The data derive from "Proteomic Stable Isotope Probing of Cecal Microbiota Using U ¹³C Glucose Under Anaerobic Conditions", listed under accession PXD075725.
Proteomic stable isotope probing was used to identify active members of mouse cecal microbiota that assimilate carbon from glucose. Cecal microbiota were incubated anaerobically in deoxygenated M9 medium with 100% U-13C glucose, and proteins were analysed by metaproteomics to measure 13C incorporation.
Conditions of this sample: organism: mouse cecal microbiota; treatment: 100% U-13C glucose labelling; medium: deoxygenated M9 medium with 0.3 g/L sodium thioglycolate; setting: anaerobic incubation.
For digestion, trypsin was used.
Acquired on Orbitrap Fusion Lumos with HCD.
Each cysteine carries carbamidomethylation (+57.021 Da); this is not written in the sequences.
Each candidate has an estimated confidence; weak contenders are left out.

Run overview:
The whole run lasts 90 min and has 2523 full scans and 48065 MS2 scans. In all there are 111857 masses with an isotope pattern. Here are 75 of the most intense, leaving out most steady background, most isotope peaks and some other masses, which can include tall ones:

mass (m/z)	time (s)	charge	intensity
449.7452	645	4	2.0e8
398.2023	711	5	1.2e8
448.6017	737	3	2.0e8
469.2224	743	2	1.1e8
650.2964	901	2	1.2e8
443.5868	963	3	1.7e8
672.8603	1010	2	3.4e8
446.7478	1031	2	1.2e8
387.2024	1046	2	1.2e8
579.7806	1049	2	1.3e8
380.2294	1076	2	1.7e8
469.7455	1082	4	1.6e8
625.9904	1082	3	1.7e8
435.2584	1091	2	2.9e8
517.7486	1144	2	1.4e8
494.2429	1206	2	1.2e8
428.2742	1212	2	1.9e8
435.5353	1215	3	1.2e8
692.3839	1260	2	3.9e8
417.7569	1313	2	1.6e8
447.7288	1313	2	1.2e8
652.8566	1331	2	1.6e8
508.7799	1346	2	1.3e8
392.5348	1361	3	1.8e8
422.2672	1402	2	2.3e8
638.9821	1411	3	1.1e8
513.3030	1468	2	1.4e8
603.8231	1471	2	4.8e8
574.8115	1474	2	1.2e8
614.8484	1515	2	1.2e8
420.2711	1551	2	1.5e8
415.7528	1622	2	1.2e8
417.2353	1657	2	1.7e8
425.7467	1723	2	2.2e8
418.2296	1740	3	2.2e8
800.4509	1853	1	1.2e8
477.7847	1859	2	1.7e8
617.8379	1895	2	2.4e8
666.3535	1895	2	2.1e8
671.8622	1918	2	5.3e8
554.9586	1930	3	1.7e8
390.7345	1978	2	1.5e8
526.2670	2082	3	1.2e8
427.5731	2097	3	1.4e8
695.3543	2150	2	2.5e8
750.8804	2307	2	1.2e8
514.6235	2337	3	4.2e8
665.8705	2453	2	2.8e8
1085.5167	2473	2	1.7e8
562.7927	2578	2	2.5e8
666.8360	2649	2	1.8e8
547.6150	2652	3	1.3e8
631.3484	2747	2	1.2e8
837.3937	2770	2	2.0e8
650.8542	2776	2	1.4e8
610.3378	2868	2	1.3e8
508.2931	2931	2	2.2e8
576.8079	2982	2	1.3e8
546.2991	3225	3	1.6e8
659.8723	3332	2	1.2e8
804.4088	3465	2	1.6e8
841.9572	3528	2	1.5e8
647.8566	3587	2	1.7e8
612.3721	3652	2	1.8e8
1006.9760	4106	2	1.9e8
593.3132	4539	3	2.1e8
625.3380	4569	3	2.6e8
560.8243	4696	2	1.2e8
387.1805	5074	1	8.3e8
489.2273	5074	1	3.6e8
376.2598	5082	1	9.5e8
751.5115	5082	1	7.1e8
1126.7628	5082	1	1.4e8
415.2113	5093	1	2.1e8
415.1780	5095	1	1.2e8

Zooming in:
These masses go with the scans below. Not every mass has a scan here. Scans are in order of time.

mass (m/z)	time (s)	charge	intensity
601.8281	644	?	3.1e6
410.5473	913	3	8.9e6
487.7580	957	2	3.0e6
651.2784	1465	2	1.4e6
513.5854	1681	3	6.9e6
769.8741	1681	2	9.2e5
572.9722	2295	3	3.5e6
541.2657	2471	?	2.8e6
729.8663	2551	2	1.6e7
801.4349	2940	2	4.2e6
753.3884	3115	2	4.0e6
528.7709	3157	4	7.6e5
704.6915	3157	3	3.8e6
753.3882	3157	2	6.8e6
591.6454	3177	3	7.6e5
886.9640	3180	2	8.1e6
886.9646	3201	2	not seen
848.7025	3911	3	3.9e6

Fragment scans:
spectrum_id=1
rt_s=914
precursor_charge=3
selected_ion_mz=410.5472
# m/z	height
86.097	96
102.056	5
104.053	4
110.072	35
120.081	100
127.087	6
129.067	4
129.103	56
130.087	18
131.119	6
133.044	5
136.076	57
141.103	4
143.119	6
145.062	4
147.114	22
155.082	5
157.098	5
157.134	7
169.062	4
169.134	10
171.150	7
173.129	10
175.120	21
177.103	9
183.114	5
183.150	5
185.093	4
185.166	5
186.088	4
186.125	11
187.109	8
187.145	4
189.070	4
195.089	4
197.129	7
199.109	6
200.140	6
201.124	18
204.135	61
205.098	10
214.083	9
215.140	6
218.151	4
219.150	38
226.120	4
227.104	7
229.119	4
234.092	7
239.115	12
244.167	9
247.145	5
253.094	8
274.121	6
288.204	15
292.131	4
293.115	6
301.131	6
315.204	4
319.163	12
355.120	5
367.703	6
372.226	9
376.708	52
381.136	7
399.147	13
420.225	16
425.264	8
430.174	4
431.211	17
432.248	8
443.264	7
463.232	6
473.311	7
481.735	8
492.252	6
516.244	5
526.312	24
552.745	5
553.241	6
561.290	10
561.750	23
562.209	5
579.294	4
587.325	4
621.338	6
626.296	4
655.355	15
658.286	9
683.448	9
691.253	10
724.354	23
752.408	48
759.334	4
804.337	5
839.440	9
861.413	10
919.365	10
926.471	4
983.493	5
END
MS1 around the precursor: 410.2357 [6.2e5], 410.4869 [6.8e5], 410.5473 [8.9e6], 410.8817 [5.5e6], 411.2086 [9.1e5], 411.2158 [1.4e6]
Peptide candidates:
  VFGSSPETHLR, 99%
Matched peaks: imm L/I 86.097 | imm E 102.056 | imm H 110.072 | imm F 120.081 | y1 175.120 | a2 219.150 | b2 247.145 | int FGS-18 274.121 | y2 288.204 | int FGS 292.131 | y6-18^2+ 367.703 | y6^2+ 376.708 | y7^2+ 420.225 | y3 425.264 | y9^2+ 492.252 | y4 526.312 | y5 655.355 | y6 752.408 | y7 839.440 | y8 926.471 | y9 983.493

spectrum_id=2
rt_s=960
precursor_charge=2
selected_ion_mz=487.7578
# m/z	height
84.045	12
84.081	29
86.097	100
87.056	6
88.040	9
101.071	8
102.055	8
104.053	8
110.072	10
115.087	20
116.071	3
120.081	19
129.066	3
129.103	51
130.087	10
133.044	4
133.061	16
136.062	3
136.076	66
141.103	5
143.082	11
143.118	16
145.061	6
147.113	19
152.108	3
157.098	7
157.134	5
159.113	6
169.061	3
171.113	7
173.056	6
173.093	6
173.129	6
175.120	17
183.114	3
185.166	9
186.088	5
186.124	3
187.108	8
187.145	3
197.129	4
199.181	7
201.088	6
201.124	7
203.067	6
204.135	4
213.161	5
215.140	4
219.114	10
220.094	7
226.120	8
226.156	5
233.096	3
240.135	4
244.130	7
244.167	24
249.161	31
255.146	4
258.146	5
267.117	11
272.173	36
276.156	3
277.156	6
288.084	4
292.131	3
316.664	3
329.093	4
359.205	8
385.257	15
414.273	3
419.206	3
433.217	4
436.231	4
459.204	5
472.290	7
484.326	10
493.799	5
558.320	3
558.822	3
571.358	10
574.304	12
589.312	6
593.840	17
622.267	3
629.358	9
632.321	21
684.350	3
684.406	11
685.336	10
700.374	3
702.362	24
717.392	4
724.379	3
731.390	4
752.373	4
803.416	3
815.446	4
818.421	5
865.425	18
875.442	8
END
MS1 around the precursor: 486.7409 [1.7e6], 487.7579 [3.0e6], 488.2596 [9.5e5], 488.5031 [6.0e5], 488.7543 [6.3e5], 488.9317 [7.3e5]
Peptide candidates:
  VGSVCLSPR, 99%
Matched peaks: imm L/I 86.097 | a2 129.103 | imm C(cam) 133.044 | b2 157.098 | y1 175.120 | b3-18 226.120 | b3 244.130 | y2-17 255.146 | y2 272.173 | y5^2+ 316.664 | y3 359.205 | y4 472.290 | y5 632.321 | b7-18 685.336 | y6 731.390 | y7 818.421 | y8 875.442

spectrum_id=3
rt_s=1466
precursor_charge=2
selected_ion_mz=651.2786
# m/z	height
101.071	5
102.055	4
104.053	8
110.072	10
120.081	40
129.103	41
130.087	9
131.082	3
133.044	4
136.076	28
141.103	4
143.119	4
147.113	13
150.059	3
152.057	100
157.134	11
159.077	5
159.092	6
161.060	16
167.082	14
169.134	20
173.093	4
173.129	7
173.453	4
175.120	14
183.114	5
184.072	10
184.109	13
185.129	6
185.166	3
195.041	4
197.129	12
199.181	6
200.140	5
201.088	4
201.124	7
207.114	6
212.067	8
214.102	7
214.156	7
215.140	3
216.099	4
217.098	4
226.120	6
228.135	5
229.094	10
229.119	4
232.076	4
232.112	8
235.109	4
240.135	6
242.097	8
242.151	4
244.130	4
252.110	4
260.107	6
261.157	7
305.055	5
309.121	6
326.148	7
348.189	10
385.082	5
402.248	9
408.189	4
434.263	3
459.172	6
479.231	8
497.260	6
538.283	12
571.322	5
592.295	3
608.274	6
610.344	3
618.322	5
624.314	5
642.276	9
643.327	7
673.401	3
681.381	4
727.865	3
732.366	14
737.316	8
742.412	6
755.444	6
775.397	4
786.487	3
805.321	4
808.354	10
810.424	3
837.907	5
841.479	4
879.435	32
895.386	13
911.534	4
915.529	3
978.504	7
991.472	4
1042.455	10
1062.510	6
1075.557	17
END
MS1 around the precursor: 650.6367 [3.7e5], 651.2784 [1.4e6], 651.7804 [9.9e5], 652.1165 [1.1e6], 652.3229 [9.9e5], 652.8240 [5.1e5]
Peptide candidates:
  QMFSAEEMSNK, 99%
Matched peaks: a1 101.071 | imm E 102.055 | imm M 104.053 | imm F 120.081 | y1-18 129.103 | y1-17 130.087 | y1 147.113 | a2 232.112 | b2-18 242.097 | y2-17 244.130 | b2 260.107 | y2 261.157 | y3 348.189 | y4 479.231 | y5 608.274 | parent-18^2+ 642.276 | y6 737.316 | b7-18 805.321 | y7 808.354 | y8 895.386 | y9 1042.455

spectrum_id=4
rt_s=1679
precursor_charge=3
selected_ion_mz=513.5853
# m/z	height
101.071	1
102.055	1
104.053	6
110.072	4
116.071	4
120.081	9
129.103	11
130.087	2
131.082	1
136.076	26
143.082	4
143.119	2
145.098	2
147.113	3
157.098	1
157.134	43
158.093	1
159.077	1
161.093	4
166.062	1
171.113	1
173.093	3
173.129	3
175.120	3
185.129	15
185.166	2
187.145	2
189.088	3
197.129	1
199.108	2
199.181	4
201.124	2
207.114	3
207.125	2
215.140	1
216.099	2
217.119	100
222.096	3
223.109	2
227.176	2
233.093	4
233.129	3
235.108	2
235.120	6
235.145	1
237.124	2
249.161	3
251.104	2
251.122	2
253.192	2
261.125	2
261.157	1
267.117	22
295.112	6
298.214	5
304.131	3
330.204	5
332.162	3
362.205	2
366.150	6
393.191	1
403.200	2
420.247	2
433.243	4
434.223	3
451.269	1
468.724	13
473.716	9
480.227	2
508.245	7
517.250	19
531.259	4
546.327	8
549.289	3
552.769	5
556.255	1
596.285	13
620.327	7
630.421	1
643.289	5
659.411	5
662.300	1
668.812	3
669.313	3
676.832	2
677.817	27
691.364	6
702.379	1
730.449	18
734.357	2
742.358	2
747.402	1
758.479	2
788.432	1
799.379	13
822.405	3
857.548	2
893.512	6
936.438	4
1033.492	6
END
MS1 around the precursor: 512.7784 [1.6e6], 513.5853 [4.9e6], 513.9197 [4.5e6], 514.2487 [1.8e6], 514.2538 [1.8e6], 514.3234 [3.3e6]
Peptide candidates:
  ALYSAPHGVYSMSR, 99%
Matched peaks: imm M 104.053 | imm H 110.072 | imm Y 136.076 | a2 157.134 | y1-17 158.093 | y1 175.120 | b2 185.129 | y3 393.191 | y8^2+ 468.724 | y4 480.227 | y9-18^2+ 508.245 | y9^2+ 517.250 | y10^2+ 552.769 | y11^2+ 596.285 | y5 643.289 | y12-18^2+ 668.812 | y12-18^2+ isotope 669.313 | y12^2+ 677.817 | y13^2+ 734.357 | y6 742.358 | y7 799.379 | y8 936.438 | y9 1033.492
Likely interfering peptide: MYAIIATGGK, charge 2, m/z 512.78; its peaks: y1 147.113 | y3 261.157 | b2 295.112 | y4 362.205 | b3 366.150 | y5 433.243 | y6 546.327 | y7 659.411 | y8 730.449 | y9 893.512

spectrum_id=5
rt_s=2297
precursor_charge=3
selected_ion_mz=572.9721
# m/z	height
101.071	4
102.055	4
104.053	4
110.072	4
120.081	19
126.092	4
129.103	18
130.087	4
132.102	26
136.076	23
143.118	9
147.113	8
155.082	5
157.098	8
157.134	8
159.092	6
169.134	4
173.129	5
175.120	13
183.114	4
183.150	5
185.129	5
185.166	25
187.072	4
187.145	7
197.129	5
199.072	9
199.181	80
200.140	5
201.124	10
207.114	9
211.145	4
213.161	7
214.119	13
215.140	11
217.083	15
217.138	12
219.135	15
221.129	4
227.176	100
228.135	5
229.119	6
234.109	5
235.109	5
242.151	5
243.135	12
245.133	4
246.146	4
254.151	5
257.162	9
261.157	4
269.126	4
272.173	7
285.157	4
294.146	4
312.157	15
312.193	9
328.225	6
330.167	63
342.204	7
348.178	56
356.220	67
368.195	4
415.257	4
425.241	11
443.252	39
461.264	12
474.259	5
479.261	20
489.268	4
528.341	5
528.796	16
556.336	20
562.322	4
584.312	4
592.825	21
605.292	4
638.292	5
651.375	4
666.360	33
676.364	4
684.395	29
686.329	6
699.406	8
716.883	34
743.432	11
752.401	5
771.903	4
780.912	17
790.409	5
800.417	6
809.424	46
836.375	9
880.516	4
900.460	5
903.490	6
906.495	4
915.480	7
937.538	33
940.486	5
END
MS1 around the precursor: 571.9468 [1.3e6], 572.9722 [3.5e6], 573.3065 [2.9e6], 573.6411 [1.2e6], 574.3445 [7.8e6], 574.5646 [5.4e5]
Peptide candidates:
  VGGATFQVPTEIRADR, 99%
Matched peaks: imm Q 101.071 | imm E 102.055 | imm F 120.081 | a2 129.103 | b2 157.098 | y1 175.120 | b3 214.119 | a4 257.162 | b4 285.157 | b5-18 368.195 | y8^2+ 479.261 | y9^2+ 528.796 | y10-17^2+ 584.312 | y10^2+ 592.825 | y11^2+ 666.360 | y12^2+ 716.883 | y13^2+ 752.401 | b15^2+ 771.903 | y14^2+ 780.912 | y15-18^2+ 800.417 | y15^2+ 809.424 | b10-18 940.486

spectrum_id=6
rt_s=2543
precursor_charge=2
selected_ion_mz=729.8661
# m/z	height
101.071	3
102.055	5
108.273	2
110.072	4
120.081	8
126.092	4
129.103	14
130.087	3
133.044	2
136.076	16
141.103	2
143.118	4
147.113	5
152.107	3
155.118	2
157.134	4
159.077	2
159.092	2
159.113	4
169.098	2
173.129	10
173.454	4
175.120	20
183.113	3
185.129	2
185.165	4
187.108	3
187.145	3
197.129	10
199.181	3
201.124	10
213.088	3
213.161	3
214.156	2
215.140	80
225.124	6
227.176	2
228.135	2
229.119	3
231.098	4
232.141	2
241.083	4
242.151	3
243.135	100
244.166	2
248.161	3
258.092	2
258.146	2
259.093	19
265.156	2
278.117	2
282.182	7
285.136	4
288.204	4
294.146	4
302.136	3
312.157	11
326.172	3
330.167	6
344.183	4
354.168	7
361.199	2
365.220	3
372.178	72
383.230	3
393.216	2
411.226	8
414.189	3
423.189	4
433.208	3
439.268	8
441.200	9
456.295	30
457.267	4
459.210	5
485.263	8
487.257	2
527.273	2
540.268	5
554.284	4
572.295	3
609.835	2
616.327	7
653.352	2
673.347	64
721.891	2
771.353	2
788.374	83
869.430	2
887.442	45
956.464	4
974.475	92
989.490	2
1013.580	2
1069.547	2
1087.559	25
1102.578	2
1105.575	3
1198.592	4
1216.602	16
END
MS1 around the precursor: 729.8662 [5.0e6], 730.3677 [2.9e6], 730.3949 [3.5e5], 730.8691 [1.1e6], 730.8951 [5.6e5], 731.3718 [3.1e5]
Peptide candidates:
  LEELSVDGCPALR, 99%
Matched peaks: imm E 102.055 | imm C(cam) 133.044 | int PA-28 141.103 | int AL-28 157.134 | int SV-28 159.113 | int PA 169.098 | int LS-28 173.129 | y1 175.120 | int LS-18 183.113 | int AL 185.129 | int SV 187.108 | int LS 201.124 | a2 215.140 | b2-18 225.124 | int EE-28 231.098 | int EE-18 241.083 | b2 243.135 | int CP 258.092 | int EE 259.093 | int PAL 282.182 | y2 288.204 | int SVD 302.136 | int ELS-18 312.157 | int ELS 330.167 | a3 344.183 | b3-18 354.168 | b3 372.178 | y4-17 439.268 | y4 456.295 | a4 457.267 | int EELS 459.210 | b4 485.263 | b5-18 554.284 | b5 572.295 | y5 616.327 | b6-18 653.352 | y6 673.347 | y7-17 771.353 | y7 788.374 | y8-18 869.430 | y8 887.442 | y9-18 956.464 | y9 974.475 | y10-18 1069.547 | y10 1087.559 | y11-18 1198.592 | y11 1216.602

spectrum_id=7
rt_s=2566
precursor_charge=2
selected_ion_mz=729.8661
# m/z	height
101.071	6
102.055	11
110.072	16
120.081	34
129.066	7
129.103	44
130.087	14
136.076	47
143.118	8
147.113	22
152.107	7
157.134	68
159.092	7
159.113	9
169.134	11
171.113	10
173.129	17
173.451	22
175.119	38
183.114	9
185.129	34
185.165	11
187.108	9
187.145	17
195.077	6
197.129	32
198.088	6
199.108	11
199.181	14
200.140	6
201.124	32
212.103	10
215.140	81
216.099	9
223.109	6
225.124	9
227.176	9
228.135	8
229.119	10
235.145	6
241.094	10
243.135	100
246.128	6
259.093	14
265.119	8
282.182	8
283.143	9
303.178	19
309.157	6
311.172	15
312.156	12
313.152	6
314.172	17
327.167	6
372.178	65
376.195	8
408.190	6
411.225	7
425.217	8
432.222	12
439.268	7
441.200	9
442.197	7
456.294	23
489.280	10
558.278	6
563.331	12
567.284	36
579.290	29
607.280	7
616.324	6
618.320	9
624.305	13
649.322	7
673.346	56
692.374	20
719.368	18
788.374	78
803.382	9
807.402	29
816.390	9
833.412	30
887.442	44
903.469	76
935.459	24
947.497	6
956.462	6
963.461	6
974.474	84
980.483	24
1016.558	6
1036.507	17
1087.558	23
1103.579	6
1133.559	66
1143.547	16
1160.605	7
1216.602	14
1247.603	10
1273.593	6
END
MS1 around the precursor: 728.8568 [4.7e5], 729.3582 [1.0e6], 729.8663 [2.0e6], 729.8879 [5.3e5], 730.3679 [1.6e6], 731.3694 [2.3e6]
The same precursor as scan 6 and at about the same time. The peaks in common include that scan's y4, y5, y6, y7, y8, y9, y10 and y11.
Peptide candidates:
  LEELSVDGCPALR, 99%
Matched peaks: imm E 102.055 | y1 175.119 | a2 215.140 | b2-18 225.124 | b2 243.135 | int PAL 282.182 | b3 372.178 | y4-17 439.268 | y4 456.294 | y5 616.324 | y6 673.346 | y7 788.374 | y8 887.442 | y9-18 956.462 | y9 974.474 | y10 1087.558 | y11 1216.602

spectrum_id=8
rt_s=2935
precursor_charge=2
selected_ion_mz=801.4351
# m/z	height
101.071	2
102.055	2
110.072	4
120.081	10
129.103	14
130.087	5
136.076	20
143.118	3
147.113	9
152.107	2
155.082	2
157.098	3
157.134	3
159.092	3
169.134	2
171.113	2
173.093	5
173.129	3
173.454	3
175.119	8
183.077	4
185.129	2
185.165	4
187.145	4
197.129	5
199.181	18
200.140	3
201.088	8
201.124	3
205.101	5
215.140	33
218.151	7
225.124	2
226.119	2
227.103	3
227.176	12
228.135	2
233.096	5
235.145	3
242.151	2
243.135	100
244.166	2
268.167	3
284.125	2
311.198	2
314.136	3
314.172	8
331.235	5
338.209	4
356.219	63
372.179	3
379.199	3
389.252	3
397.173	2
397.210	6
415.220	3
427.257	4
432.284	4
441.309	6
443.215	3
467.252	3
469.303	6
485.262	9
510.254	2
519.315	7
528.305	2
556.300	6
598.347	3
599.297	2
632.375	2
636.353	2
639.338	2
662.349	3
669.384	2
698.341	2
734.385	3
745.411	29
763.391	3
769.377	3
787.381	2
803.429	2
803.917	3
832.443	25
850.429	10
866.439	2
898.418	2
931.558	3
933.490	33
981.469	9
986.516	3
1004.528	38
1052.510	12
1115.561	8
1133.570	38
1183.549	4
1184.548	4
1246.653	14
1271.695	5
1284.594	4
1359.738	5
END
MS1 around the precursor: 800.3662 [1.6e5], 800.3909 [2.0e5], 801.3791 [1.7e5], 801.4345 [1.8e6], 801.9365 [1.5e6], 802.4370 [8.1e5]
Peptide candidates:
  IELLEATSPESTIAK, 99%
Matched peaks: imm E 102.055 | y1-18 129.103 | y1-17 130.087 | y1 147.113 | int AT-18 155.082 | int IA-28 157.134 | int AT 173.093 | int EA-18 183.077 | int IA 185.129 | int LL-28 199.181 | y2-18 200.140 | int EA 201.088 | y2-17 201.124 | a2 215.140 | y2 218.151 | b2-18 225.124 | int PE 227.103 | int LL 227.176 | b2 243.135 | int SPE 314.136 | int LEA 314.172 | y3 331.235 | b3-18 338.209 | b3 356.219 | int LEAT 415.220 | int LLEA 427.257 | y4 432.284 | a4 441.309 | y9^2+ 467.252 | b4 469.303 | int ELLE 485.262 | y5 519.315 | b5 598.347 | b6 669.384 | y7 745.411 | y8 832.443 | y9 933.490 | y10-18 986.516 | y10 1004.528 | y11-18 1115.561 | y11 1133.570 | y12 1246.653 | y13 1359.738

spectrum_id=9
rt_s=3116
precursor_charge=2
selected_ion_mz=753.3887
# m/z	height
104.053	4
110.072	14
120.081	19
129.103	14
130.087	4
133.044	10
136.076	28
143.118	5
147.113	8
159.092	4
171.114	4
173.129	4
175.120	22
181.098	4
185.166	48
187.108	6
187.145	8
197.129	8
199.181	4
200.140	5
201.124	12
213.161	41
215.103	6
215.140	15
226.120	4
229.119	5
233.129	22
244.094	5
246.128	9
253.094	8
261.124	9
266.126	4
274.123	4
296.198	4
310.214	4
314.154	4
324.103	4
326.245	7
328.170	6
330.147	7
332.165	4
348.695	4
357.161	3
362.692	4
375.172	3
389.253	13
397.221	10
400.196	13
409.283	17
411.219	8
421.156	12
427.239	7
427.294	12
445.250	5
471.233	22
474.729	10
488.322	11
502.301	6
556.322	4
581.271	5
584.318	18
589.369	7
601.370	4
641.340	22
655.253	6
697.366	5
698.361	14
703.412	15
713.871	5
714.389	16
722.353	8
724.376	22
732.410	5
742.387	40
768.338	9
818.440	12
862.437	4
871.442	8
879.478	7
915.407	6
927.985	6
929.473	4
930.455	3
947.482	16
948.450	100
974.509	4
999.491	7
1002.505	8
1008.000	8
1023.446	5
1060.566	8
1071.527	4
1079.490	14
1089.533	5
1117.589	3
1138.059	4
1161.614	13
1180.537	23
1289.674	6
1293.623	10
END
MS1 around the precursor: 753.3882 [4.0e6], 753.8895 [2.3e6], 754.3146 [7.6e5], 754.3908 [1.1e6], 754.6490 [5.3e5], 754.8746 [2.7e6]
Peptide candidates:
  VILTMPETMSVER, 90%
  VIITMPETMSVER, 10%
Matched peaks (first sequence): imm M 104.053 | y1 175.120 | a2 185.166 | b2 213.161 | b3 326.245 | b4-18 409.283 | b4 427.294 | y8^2+ 474.729 | y6 722.353 | y8 948.450 | y9 1079.490 | y10 1180.537 | y11 1293.623

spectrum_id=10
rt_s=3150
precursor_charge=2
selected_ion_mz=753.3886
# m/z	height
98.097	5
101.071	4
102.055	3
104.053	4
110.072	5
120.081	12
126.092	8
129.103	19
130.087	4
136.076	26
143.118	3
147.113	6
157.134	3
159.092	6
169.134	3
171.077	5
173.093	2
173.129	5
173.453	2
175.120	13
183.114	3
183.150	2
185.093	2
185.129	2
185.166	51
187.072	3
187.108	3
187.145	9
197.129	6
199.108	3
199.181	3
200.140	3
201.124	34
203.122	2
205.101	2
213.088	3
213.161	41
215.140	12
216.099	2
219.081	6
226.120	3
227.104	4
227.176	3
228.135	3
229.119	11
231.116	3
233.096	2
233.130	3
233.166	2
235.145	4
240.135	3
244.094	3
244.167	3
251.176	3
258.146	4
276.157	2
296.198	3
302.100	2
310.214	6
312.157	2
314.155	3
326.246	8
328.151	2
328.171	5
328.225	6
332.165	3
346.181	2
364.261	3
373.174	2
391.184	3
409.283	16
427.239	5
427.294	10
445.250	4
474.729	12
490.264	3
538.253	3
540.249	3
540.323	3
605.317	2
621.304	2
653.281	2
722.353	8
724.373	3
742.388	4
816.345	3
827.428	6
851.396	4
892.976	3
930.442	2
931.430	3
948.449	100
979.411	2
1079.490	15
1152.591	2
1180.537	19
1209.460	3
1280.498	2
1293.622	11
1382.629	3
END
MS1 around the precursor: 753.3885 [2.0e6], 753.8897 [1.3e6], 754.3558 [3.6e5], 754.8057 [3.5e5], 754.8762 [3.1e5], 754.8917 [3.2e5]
The same precursor as scan 9. Recurring here: that scan's b4, y1, y6, y8, y8^2+, y9, y10 and y11.
Peptide candidates:
  VILTMPETMSVER, 90%
  VIITMPETMSVER, 10%
Matched peaks (first sequence): imm E 102.055 | imm M 104.053 | y1 175.120 | a2 185.166 | int SV 187.108 | int LT-28 187.145 | int LT-18 197.129 | int PE-28 199.108 | int IL-28 199.181 | int VE-28 201.124 | int TM-28 205.101 | b2 213.161 | int LT 215.140 | int MS 219.081 | int PE 227.104 | int IL 227.176 | int VE 229.119 | int TM 233.096 | int ILT-18 310.214 | b3 326.246 | int PET 328.151 | int LTM-18 328.171 | int ILT 328.225 | int LTM 346.181 | b4-18 409.283 | b4 427.294 | y8^2+ 474.729 | y4 490.264 | y9^2+ 540.249 | b5-18 540.323 | y5 621.304 | y6 722.353 | y7 851.396 | y8-18 930.442 | y8-17 931.430 | y8 948.449 | y9 1079.490 | y10 1180.537 | y11 1293.622

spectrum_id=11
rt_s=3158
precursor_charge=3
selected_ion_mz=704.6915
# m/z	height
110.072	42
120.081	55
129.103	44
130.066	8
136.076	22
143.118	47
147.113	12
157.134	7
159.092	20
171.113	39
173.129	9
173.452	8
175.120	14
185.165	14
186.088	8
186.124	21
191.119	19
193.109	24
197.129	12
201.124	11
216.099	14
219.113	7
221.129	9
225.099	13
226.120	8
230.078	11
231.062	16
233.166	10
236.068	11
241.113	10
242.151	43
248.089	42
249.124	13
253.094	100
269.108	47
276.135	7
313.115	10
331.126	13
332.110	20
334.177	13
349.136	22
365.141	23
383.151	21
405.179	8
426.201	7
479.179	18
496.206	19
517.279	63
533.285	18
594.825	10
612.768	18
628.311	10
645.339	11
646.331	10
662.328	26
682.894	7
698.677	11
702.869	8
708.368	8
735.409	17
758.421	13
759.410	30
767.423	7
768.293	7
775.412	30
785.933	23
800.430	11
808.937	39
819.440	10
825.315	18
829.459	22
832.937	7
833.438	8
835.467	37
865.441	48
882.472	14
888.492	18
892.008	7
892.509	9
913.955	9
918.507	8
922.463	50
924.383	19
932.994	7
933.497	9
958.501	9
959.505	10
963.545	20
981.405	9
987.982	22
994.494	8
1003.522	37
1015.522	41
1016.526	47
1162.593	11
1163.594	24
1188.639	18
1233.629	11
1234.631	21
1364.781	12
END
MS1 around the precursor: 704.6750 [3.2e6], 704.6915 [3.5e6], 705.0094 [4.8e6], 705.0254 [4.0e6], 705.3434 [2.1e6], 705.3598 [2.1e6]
Peptide candidates:
  DHPIKIDVKDDQLVFTND, 90%
Matched peaks: imm H 110.072 | imm F 120.081 | a2 225.099 | y2-18 230.078 | y2-17 231.062 | y2 248.089 | b2 253.094 | y3-18 331.126 | y3-17 332.110 | y3 349.136 | y4-17 479.179 | y4 496.206 | b13^2+ 759.410 | b14-17^2+ 800.430 | b14^2+ 808.937 | b7 819.440 | b15^2+ 882.472 | b8 918.507 | b16^2+ 932.994 | b16^2+ isotope 933.497
Likely interfering peptide: HMNPCGAGVGKDLLEAWTR, charge 3, m/z 704.68; its peaks: y1 175.120 | b2 269.108 | b3 383.151 | y4 533.285 | y5 662.328 | b7 768.293 | y6 775.412 | b8 825.315 | y7 888.492 | b9 924.383 | b10 981.405 | y8 1003.522 | y10 1188.639

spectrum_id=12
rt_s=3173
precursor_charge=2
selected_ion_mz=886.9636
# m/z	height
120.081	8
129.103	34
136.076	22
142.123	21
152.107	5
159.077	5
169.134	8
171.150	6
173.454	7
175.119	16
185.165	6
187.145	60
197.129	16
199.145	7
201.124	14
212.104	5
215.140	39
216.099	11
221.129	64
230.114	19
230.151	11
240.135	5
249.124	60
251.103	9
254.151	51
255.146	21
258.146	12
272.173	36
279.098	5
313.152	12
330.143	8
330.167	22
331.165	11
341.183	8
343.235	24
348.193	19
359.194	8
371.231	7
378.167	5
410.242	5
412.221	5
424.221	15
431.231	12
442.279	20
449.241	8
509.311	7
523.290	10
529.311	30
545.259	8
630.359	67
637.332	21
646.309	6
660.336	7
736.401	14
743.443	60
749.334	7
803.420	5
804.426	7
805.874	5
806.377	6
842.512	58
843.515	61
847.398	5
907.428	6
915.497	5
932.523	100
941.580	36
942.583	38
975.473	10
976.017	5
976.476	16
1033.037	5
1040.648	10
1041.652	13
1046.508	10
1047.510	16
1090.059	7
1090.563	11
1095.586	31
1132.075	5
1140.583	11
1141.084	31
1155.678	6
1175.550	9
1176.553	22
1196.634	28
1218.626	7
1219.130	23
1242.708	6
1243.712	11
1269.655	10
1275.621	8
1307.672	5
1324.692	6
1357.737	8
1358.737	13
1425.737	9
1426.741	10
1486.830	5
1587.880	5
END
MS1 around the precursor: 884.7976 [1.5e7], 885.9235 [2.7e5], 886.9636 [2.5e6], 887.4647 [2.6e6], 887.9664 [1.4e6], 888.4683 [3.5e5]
Peptide candidates:
  TFVTQTYPVVNVGGYK, 99%
Matched peaks: imm F 120.081 | y1-18 129.103 | imm Y 136.076 | a2 221.129 | b2 249.124 | b3 348.193 | int PVVN 410.242 | y4 424.221 | b4-18 431.231 | b4 449.241 | int PVVNV 509.311 | y5 523.290 | y6 637.332 | b6-18 660.336 | y7 736.401 | y9-17 915.497 | y9 932.523 | y10 1095.586 | y11 1196.634 | y12-17 1307.672 | y12 1324.692 | y13 1425.737 | y13 isotope 1426.741

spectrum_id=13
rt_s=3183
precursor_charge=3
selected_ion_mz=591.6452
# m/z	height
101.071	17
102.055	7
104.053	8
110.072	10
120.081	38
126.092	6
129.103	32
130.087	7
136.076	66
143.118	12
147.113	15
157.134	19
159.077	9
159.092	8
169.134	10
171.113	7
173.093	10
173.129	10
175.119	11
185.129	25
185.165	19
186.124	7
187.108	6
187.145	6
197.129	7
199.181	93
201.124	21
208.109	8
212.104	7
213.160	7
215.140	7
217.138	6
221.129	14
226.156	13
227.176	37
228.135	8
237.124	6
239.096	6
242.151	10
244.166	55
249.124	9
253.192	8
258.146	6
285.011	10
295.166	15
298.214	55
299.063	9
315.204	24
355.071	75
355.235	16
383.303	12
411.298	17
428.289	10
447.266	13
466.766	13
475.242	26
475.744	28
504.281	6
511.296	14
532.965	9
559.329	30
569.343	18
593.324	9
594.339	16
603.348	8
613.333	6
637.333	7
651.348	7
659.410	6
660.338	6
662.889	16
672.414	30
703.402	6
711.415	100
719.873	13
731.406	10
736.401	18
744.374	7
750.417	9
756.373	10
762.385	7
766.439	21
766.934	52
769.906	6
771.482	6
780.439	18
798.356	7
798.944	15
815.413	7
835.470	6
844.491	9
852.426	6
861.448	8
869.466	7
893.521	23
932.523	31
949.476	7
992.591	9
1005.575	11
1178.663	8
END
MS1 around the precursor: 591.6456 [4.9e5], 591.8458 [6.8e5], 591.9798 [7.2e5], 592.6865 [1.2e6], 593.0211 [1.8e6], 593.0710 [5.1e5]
The same neutral mass as scan 12, at another charge and at about the same time. Recurring here: that scan's b2, y6, y7 and y9.
Peptide candidates:
  TFVTQTYPVVNVGGYK, 90%
Matched peaks: imm Q 101.071 | imm F 120.081 | y1-18 129.103 | y1-17 130.087 | imm Y 136.076 | y1 147.113 | a2 221.129 | b2 249.124 | y9^2+ 466.766 | y6 637.333 | b6-18 660.338 | y7 736.401 | y8 835.470 | y9 932.523

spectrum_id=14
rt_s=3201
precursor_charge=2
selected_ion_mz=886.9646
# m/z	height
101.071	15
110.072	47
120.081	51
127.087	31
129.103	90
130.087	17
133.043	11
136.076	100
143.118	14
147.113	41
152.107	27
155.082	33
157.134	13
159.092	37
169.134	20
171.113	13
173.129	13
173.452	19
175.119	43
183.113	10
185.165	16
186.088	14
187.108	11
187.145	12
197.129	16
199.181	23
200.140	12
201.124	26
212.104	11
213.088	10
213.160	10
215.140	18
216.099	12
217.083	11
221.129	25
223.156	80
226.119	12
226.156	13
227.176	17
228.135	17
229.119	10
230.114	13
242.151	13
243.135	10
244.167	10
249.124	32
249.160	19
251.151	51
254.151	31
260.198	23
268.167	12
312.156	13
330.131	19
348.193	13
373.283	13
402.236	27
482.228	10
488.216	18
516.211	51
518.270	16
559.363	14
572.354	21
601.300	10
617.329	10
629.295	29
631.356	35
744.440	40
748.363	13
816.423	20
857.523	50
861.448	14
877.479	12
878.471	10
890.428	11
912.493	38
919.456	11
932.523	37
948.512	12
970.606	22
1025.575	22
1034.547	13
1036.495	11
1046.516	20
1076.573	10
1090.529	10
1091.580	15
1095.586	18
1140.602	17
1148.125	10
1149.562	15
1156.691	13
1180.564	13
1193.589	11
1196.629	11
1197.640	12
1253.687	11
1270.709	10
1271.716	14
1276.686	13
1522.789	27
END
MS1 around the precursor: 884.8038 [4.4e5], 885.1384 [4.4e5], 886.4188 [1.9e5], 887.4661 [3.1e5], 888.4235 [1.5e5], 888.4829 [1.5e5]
Same neutral mass as scan 13, at another charge and at about the same time. The peaks in common include that scan's b2, y1 and y9.
Peptide candidates:
  TFVTQTYPVVNVGGYK, 90%
Matched peaks: imm Q 101.071 | imm F 120.081 | y1-18 129.103 | y1-17 130.087 | imm Y 136.076 | y1 147.113 | a2 221.129 | b2 249.124 | b3 348.193 | y9 932.523 | y10 1095.586 | y11 1196.629 | y11 isotope 1197.640

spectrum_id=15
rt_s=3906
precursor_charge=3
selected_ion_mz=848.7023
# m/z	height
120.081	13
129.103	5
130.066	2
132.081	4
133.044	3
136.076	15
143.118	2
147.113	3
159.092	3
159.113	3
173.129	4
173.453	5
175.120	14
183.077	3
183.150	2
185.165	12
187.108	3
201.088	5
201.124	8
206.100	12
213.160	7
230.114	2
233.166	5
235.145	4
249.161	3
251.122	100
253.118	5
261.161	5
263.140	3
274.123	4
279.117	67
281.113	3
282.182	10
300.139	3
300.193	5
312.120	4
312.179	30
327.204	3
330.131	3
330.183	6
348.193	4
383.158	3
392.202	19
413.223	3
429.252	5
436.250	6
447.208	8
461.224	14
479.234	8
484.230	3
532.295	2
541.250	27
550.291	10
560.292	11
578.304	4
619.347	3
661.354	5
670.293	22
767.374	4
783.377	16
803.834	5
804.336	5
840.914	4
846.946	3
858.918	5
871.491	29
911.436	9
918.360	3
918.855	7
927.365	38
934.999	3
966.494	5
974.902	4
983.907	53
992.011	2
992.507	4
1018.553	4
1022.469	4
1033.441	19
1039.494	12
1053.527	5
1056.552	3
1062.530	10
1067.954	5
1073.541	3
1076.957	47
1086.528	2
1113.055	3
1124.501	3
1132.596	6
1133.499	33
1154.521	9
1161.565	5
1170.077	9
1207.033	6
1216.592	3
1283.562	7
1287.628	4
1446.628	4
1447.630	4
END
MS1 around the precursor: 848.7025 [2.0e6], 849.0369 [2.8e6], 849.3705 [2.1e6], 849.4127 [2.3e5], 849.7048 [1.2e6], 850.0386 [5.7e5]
Peptide candidates:
  MFLSVLCSCYEDQQLEGGDHR, 99%
Matched peaks: imm F 120.081 | imm C(cam) 133.044 | imm Y 136.076 | int SV-28 159.113 | int LS-28 173.129 | y1 175.120 | int VL-28 185.165 | int SV 187.108 | int LS 201.124 | int VL 213.160 | int FL-28 233.166 | a2 251.122 | int FL 261.161 | int LC 274.123 | b2 279.117 | int LSV-18 282.182 | int LSV 300.193 | y2 312.179 | int FLS-18 330.183 | int FLS 348.193 | b3 392.202 | b4-18 461.224 | b4 479.234 | y4 484.230 | y5 541.250 | b5-18 560.292 | b5 578.304 | y6 670.293 | y7 783.377 | y13^2+ 803.834 | y13^2+ isotope 804.336 | y8 911.436 | y15-18^2+ 918.360 | y15-17^2+ 918.855 | y15^2+ 927.365 | y16-18^2+ 974.902 | y16^2+ 983.907 | y9-17 1022.469 | y17^2+ 1033.441 | y9 1039.494 | y18-18^2+ 1067.954 | y18^2+ 1076.957 | y19-18^2+ 1124.501 | y19^2+ 1133.499 | y10 1154.521 | y20^2+ 1207.033 | y11 1283.562 | y12 1446.628 | y12 isotope 1447.630

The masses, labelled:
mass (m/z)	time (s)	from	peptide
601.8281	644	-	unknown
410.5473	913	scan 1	VFGSSPETHLR
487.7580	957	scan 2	VGSVCLSPR
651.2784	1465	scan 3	QMFSAEEMSNK
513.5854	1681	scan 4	ALYSAPHGVYSMSR
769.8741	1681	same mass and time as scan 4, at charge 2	ALYSAPHGVYSMSR
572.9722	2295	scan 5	VGGATFQVPTEIRADR
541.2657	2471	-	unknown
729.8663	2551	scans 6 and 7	LEELSVDGCPALR
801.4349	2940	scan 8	IELLEATSPESTIAK
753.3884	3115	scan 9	VILTMPETMSVER
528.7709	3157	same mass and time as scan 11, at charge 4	DHPIKIDVKDDQLVFTND
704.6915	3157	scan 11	DHPIKIDVKDDQLVFTND
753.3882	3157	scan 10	VILTMPETMSVER
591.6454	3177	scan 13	TFVTQTYPVVNVGGYK
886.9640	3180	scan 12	TFVTQTYPVVNVGGYK
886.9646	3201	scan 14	TFVTQTYPVVNVGGYK
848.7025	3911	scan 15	MFLSVLCSCYEDQQLEGGDHR